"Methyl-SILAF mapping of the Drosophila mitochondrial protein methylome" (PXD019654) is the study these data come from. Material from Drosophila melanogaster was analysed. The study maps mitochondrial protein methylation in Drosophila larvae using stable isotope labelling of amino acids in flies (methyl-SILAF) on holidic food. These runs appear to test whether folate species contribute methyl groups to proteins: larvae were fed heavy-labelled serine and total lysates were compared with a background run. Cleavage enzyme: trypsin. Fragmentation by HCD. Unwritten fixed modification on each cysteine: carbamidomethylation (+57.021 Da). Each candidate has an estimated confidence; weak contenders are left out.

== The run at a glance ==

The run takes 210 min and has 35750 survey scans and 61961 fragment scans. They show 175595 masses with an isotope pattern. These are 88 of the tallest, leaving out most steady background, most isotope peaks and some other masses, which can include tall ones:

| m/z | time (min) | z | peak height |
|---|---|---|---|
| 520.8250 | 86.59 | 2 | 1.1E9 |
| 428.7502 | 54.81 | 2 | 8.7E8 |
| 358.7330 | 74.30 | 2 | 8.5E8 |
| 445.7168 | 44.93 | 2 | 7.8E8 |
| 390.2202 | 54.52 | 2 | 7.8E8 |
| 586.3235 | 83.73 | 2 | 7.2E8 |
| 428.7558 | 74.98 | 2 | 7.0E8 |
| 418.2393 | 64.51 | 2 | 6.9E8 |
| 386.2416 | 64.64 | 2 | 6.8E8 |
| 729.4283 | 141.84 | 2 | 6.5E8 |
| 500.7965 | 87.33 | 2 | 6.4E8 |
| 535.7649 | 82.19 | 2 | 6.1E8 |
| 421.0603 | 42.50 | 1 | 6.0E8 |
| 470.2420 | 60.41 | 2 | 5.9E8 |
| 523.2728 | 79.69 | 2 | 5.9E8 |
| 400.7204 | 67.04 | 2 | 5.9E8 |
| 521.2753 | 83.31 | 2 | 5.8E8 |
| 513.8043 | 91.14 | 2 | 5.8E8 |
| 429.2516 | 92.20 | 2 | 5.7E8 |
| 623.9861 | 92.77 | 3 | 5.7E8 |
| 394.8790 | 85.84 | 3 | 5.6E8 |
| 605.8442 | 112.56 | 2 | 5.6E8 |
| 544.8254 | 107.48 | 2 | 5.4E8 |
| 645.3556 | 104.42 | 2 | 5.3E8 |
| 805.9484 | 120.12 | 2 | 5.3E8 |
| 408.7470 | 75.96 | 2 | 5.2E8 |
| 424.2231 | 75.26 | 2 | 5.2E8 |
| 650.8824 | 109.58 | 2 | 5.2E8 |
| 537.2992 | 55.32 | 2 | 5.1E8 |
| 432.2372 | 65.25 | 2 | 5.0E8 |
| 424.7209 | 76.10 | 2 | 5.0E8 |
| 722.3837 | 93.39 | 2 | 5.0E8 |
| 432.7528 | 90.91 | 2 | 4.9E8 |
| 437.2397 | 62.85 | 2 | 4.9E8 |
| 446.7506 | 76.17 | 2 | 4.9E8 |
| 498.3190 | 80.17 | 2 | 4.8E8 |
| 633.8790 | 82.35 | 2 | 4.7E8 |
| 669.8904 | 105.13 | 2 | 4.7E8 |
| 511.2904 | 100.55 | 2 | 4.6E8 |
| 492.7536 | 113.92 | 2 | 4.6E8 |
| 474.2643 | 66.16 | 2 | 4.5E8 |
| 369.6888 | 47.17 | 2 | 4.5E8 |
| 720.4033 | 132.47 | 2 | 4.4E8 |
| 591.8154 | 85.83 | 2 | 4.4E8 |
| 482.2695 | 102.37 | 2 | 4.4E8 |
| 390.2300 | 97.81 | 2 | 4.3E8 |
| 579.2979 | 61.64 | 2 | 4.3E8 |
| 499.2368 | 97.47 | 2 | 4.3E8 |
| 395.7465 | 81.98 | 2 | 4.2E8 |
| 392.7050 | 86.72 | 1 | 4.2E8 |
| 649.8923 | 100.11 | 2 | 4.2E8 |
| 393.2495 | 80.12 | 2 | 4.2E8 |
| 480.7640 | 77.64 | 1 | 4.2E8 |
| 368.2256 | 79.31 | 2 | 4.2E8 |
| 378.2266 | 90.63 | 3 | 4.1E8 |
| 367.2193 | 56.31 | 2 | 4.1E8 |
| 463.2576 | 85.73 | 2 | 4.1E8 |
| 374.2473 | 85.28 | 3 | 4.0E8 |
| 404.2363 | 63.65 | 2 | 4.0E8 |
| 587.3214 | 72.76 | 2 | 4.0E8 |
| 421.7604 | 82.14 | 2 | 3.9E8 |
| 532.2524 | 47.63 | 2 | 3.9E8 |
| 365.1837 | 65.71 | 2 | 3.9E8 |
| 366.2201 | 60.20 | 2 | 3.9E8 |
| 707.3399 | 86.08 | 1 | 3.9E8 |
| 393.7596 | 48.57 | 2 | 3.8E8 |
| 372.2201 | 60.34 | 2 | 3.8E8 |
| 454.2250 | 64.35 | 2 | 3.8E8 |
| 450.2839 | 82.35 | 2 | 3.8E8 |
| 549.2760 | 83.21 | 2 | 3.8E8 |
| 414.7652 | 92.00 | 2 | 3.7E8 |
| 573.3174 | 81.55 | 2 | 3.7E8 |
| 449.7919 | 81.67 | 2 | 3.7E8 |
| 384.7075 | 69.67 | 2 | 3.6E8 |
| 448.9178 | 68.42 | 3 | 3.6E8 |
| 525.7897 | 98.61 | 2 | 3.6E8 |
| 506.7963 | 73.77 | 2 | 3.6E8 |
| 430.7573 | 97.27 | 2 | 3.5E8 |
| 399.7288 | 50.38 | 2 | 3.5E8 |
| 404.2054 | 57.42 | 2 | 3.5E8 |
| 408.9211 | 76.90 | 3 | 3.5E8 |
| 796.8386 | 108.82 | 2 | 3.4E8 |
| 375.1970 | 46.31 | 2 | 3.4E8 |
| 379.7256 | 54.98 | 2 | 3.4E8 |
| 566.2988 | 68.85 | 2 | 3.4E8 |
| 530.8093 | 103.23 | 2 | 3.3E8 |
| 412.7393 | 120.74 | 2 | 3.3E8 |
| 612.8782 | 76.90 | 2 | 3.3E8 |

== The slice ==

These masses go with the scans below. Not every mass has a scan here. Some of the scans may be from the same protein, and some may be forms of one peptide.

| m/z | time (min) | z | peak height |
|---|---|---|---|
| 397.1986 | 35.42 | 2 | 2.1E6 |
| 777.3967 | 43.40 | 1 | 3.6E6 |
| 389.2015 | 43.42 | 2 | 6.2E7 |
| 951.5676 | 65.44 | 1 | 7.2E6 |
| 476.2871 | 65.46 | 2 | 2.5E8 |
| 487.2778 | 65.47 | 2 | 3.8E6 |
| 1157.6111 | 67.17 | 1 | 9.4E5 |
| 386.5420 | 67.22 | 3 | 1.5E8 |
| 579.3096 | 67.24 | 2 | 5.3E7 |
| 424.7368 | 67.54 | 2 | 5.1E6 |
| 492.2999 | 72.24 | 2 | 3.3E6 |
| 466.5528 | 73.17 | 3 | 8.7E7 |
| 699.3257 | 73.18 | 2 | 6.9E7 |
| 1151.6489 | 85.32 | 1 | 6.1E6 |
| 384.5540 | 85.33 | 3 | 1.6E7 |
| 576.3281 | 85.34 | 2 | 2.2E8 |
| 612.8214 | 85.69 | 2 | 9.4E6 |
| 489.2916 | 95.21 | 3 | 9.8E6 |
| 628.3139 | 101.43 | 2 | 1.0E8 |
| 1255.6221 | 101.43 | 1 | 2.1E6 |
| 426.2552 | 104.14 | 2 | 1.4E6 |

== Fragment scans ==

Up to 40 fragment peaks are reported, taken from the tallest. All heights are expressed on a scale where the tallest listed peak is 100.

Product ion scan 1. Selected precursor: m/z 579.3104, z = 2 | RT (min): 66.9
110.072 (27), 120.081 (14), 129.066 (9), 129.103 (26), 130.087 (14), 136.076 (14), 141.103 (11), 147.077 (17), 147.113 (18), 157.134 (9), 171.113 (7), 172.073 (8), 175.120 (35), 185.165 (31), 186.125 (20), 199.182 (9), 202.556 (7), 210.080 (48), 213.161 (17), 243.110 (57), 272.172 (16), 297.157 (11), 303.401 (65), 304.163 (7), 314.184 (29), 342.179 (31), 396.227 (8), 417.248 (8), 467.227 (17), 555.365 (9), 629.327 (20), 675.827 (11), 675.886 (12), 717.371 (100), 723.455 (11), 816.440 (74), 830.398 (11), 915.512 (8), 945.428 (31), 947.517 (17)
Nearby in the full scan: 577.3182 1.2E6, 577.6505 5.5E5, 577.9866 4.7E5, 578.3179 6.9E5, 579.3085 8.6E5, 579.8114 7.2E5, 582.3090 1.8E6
Likeliest peptide: AGNVVHLYER, firm
Protein: Pyruvate carboxylase (Pcb, Q0E9E2)
Identified fragments: y1 (175.120), y2 (304.163), y3 (467.227), y5 (717.371), y6 (816.440), y7 (915.512), b2 (129.066), b3 (243.110), b4 (342.179), a4 (314.184), internal GN (172.073), imm(H) (110.072), imm(Y) (136.076)

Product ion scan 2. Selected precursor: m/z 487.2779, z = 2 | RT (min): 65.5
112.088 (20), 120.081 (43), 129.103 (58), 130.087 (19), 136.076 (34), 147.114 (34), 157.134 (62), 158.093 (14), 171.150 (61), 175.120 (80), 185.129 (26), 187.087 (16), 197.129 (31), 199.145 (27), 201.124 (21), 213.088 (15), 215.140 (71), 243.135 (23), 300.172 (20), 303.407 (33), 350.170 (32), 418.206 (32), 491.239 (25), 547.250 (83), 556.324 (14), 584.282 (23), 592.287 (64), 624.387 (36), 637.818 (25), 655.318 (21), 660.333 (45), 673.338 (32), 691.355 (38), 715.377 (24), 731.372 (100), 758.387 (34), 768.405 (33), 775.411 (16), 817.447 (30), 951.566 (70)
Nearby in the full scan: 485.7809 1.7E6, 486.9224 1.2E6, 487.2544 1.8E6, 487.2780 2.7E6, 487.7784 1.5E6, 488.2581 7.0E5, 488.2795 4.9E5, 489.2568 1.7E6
Likeliest peptide: VVEIAPAPR and a sodium ion in place of a proton (+21.982 Da), position not fixed by the fragments, tentative
Protein: Pyruvate carboxylase (Pcb, Q0E9E2), if the peptide is right
Identified fragments: y1 (175.120), y6 (624.387), y7 (775.411), b2 (199.145), b3 (350.170), y1-17 (158.093), y7-17 (758.387), a2 (171.150), imm(R-17) (112.088)

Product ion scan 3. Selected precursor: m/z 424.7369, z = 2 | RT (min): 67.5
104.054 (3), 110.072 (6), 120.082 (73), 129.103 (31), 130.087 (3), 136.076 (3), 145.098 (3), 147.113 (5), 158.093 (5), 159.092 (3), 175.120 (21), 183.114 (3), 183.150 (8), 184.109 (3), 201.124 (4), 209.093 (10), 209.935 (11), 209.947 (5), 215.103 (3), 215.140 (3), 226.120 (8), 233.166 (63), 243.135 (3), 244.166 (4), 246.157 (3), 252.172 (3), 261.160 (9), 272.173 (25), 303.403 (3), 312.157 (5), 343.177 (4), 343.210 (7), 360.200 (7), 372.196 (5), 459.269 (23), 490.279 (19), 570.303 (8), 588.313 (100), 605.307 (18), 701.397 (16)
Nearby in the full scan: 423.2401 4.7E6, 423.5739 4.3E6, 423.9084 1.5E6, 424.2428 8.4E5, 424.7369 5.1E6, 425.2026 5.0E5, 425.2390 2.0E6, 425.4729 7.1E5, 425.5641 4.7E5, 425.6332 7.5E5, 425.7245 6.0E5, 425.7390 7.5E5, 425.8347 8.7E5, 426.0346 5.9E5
Likeliest peptide: FIEVNAR, firm
Protein: Pyruvate carboxylase (Pcb, Q0E9E2)
Identified fragments: y1 (175.120), y2 (246.157), y3 (360.200), y4 (459.269), y5 (588.313), y6 (701.397), b2 (261.160), y1-17 (158.093), y3-17 (343.177), y5-18 (570.303), b3-18 (372.196), a2 (233.166), internal IE-28 (215.140), internal IE (243.135), imm(F) (120.082)

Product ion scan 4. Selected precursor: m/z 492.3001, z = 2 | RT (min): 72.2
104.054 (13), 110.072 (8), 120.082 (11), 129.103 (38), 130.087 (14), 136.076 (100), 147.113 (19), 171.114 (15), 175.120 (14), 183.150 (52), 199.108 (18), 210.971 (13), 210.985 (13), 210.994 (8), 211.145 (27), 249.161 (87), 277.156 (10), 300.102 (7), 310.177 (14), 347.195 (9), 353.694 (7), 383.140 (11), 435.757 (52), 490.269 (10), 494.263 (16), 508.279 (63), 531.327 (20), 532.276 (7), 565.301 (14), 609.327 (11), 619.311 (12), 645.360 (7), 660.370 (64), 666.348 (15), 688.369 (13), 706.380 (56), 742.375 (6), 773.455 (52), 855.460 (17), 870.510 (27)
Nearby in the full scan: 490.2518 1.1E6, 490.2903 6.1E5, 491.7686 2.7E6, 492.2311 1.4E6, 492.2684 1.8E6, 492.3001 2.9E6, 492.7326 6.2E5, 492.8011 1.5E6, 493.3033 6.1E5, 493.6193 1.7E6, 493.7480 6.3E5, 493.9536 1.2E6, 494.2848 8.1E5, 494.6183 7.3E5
Likeliest peptide: LPIEIRDK, firm
Protein: Pyruvate carboxylase (Pcb, Q0E9E2)
Identified fragments: y1 (147.113), y4 (531.327), y5 (660.370), y6 (773.455), y7 (870.510), y7^2 (435.757), b2 (211.145), y1-18 (129.103), y1-17 (130.087), a2 (183.150)
Likely also present: EGMTAFAEK, 2+, precursor 492.23. Ions: y3 (347.195), y4 (494.263), y5 (565.301), y6 (666.348)

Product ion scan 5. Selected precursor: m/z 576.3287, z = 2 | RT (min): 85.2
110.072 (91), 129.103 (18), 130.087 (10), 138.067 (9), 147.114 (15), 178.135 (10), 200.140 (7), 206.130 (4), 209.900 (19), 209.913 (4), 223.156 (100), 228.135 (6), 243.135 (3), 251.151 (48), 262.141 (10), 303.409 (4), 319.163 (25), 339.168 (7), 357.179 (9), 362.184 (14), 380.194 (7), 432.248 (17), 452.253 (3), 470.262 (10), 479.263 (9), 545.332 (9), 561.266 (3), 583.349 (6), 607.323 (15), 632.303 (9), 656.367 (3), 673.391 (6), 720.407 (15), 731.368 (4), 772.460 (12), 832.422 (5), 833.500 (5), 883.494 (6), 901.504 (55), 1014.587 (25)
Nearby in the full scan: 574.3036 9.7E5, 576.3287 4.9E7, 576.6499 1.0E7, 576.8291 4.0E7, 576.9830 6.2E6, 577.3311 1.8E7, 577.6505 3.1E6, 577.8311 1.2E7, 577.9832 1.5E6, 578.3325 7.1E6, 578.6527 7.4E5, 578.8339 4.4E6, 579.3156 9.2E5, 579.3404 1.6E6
Likeliest peptide: HIEVQLLGDK, firm
Protein: Pyruvate carboxylase (Pcb, Q0E9E2)
Identified fragments: y1 (147.114), y2 (262.141), y3 (319.163), y4 (432.248), y5 (545.332), y6 (673.391), y7 (772.460), y8 (901.504), y9 (1014.587), b2 (251.151), b3 (380.194), b4 (479.263), b5 (607.323), b6 (720.407), b7 (833.500), y1-18 (129.103), y1-17 (130.087), y6-17 (656.367), y8-18 (883.494), b3-18 (362.184), a2 (223.156), internal IE (243.135), internal EVQ-18 (339.168), internal EVQ (357.179), internal IEVQ (470.262), imm(H) (110.072)
Likely also present: NLVHGFKVTVAEEGAR, 3+, precursor 576.32. Ions: b2 (228.135), y5 (561.266), y6 (632.303), y7 (731.368), y8 (832.422)

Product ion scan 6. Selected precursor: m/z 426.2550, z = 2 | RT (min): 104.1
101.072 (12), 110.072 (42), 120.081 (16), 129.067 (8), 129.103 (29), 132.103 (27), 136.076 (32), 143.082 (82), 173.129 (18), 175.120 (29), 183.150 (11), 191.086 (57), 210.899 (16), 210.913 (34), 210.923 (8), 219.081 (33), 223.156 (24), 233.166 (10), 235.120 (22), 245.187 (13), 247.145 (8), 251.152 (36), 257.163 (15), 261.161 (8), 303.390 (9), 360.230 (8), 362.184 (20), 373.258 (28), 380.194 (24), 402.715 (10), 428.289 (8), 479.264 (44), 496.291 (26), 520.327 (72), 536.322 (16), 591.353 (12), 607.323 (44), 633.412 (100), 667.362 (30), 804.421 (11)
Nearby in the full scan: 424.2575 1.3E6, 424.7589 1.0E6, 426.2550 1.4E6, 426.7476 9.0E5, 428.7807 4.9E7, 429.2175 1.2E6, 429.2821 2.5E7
Against scan 5, the neutral mass is about 300.15 Da lighter. Recurring here: that scan's b2, b3, b4 and b5. Moved by the same mass: that scan's y4 to 132.103 (y1 here), y5 to 245.187 (y2 here).
Likeliest peptide: HIEVQLL, good; HLEVQLL, speculative
The I/L forms fit the peaks equally well.
Protein: Pyruvate carboxylase (Pcb, Q0E9E2)
Identified fragments, assuming the first: y1 (132.103), y2 (245.187), b2 (251.152), b3 (380.194), b4 (479.264), b5 (607.323), b3-18 (362.184), a2 (223.156), imm(Q) (101.072), imm(H) (110.072)

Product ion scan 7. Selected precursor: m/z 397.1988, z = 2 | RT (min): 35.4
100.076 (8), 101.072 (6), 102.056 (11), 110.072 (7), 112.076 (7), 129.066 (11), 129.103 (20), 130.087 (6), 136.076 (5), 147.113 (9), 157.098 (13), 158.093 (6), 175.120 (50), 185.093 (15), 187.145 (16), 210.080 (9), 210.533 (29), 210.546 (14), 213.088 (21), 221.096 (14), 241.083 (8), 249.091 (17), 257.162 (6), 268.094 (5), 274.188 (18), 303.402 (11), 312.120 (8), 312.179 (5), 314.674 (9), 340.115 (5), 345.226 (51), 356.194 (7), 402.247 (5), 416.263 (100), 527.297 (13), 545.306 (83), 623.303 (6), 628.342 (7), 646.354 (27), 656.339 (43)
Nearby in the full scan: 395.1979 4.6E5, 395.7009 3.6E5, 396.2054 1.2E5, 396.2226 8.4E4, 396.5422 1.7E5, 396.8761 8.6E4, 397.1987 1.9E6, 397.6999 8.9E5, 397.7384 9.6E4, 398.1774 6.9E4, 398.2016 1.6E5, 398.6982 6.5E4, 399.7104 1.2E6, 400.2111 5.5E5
Likeliest peptide: M(+15.99)TEAAVR, firm
Protein: Pyruvate carboxylase (Pcb, Q0E9E2)
Identified fragments: y1 (175.120), y2 (274.188), y3 (345.226), y4 (416.263), y5 (545.306), y6 (646.354), b2 (249.091), y1-17 (158.093), y2-17 (257.162), y5-18 (527.297), y6-18 (628.342), y6-18^2 (314.674), b2-64 (185.093), a2 (221.096), imm(E) (102.056)

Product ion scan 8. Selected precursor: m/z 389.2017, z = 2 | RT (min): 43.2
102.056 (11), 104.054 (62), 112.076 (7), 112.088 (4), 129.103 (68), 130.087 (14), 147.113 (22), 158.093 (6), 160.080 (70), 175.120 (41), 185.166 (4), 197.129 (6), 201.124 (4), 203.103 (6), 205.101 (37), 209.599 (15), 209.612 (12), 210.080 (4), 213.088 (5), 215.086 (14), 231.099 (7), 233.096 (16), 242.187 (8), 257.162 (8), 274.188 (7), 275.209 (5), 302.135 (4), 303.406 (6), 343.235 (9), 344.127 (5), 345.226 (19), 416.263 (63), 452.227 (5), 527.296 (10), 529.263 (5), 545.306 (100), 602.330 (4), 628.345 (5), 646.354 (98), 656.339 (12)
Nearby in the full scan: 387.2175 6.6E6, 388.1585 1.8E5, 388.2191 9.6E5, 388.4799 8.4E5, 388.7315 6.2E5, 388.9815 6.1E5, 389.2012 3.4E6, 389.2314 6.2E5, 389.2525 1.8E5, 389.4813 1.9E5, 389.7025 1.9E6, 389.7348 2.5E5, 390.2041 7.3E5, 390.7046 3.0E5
Against scan 7, the neutral mass is about 15.99 Da lighter. The peaks in common include scan 7's y1, y2, y3, y4, y5 and y6. Moved by the same mass: scan 7's b2 to 233.096.
Likeliest peptide: MTEAAVR, firm
Protein: Pyruvate carboxylase (Pcb, Q0E9E2)
Identified fragments: y1 (175.120), y2 (274.188), y3 (345.226), y4 (416.263), y5 (545.306), y6 (646.354), b2 (233.096), y1-17 (158.093), y2-17 (257.162), y5-18 (527.296), y6-18 (628.345), b2-18 (215.086), b3-18 (344.127), a2 (205.101), internal TE-28 (203.103), internal TE-18 (213.088), internal TE (231.099), internal TEA (302.135), imm(E) (102.056), imm(M) (104.054), imm(R-17) (112.088)

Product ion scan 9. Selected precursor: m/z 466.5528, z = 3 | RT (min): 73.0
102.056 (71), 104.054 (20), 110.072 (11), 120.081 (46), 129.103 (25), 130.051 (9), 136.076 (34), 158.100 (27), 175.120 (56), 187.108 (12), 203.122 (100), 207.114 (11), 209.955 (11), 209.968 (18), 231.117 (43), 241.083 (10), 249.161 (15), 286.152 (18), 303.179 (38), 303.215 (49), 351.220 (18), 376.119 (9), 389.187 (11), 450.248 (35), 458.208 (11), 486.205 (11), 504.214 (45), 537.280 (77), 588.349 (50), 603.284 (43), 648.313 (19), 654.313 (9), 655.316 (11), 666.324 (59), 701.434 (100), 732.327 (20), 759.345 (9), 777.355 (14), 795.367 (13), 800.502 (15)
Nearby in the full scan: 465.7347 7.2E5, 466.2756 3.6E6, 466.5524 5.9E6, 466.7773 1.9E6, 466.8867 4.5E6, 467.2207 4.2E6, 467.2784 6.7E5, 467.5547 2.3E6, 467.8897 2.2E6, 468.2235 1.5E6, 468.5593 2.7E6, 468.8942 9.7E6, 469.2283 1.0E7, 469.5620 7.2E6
Likeliest peptide: KMEDVEESFQR, firm
Protein: Pyruvate carboxylase (Pcb, Q0E9E2)
Identified fragments: y1 (175.120), y2 (303.179), y3 (450.248), y4 (537.280), y5 (666.324), y6 (795.367), b3 (389.187), b4 (504.214), b5 (603.284), b6 (732.327), y2-17 (286.152), y5-18 (648.313), y6-18 (777.355), b4-18 (486.205), internal MED (376.119), imm(E) (102.056), imm(M) (104.054), imm(F) (120.081)

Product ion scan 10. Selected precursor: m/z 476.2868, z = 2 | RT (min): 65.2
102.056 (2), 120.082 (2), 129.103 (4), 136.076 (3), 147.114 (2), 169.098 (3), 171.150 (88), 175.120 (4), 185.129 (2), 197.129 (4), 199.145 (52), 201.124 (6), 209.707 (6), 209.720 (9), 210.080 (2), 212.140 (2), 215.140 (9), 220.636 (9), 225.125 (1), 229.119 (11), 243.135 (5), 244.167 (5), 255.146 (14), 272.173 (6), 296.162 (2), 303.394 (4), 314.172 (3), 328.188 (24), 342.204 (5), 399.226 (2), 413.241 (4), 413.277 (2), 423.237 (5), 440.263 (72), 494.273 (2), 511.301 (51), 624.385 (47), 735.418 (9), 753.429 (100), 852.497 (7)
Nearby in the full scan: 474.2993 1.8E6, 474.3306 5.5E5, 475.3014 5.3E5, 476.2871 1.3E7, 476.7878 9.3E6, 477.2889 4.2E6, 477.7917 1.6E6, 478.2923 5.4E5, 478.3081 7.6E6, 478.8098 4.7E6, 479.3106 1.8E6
Likeliest peptide: VVEIAPAPR, firm
Protein: Pyruvate carboxylase (Pcb, Q0E9E2)
Identified fragments: y1 (175.120), y2 (272.173), y4 (440.263), y4^2 (220.636), y5 (511.301), y6 (624.385), y7 (753.429), y8 (852.497), b2 (199.145), b3 (328.188), y2-17 (255.146), y4-17 (423.237), y5-17 (494.273), y7-18 (735.418), a2 (171.150), internal AP (169.098), internal IA (185.129), internal VE-28 (201.124), internal EI-28 (215.140), internal EI-18 (225.125), internal VE (229.119), internal EI (243.135), internal EIA-18 (296.162), internal EIA (314.172), internal VEI (342.204), internal VEIA (413.241), imm(E) (102.056)

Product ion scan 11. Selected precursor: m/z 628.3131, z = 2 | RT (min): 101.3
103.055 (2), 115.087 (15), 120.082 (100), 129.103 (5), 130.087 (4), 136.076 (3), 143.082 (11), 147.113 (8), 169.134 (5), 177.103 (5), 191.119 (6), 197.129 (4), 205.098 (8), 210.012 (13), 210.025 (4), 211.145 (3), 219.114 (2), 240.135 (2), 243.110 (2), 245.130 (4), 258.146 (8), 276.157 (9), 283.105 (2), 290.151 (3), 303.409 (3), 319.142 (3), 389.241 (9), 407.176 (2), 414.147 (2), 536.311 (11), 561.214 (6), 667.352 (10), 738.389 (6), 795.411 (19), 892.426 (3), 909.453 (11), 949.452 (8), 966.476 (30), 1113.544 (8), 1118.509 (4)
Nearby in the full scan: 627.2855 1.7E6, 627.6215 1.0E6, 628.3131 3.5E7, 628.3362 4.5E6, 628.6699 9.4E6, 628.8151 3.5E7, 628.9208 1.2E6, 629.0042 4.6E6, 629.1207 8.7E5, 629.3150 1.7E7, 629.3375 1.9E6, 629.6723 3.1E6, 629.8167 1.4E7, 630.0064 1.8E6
Likeliest peptide: AAFGNGAMFIEK, firm
Protein: Pyruvate carboxylase (Pcb, Q0E9E2)
Identified fragments: y1 (147.113), y2 (276.157), y3 (389.241), y4 (536.311), y5 (667.352), y6 (738.389), y7 (795.411), y8 (909.453), y9 (966.476), y10 (1113.544), b2 (143.082), b3 (290.151), y1-18 (129.103), y1-17 (130.087), y2-18 (258.146), y8-17 (892.426), y9-17 (949.452), a2 (115.087), internal FG-28 (177.103), internal AF-28 (191.119), internal FG (205.098), internal AF (219.114), internal NGA (243.110), internal FGN (319.142), internal GAMF (407.176), imm(F) (120.082)

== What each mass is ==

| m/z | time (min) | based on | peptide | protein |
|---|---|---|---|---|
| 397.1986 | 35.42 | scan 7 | M(+15.99)TEAAVR | Pcb |
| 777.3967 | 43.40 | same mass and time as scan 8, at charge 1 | MTEAAVR | Pcb |
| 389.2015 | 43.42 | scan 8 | MTEAAVR | Pcb |
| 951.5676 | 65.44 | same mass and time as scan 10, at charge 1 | VVEIAPAPR | Pcb |
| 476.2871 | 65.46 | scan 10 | VVEIAPAPR | Pcb |
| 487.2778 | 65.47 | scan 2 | VVEIAPAPR and a sodium ion in place of a proton (+21.982 Da), position not fixed by the fragments (only a guess) | Pcb, if the peptide is right |
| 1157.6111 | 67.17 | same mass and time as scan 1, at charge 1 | AGNVVHLYER | Pcb |
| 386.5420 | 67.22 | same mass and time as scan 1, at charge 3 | AGNVVHLYER | Pcb |
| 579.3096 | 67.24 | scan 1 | AGNVVHLYER | Pcb |
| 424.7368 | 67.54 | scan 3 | FIEVNAR | Pcb |
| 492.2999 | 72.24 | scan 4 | LPIEIRDK | Pcb |
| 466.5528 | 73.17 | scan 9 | KMEDVEESFQR | Pcb |
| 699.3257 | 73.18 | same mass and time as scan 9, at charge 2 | KMEDVEESFQR | Pcb |
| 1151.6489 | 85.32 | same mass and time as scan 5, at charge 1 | HIEVQLLGDK | Pcb |
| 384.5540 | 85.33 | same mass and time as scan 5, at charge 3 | HIEVQLLGDK | Pcb |
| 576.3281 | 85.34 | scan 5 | HIEVQLLGDK | Pcb |
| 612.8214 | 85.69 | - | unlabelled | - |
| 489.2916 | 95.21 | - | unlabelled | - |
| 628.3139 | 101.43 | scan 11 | AAFGNGAMFIEK | Pcb |
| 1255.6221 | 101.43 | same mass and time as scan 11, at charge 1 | AAFGNGAMFIEK | Pcb |
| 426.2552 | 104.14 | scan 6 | HIEVQLL | Pcb |

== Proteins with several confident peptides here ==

- Scans 1, 3, 4, 5, 6, 7, 8, 9, 10 and 11: 9 peptides of Pyruvate carboxylase (Pcb, Q0E9E2). These scans cover residues 211-221, 228-239, 246-265, 276-299 and 324-330 of its 1197 residues. Scan 2 may belong here too.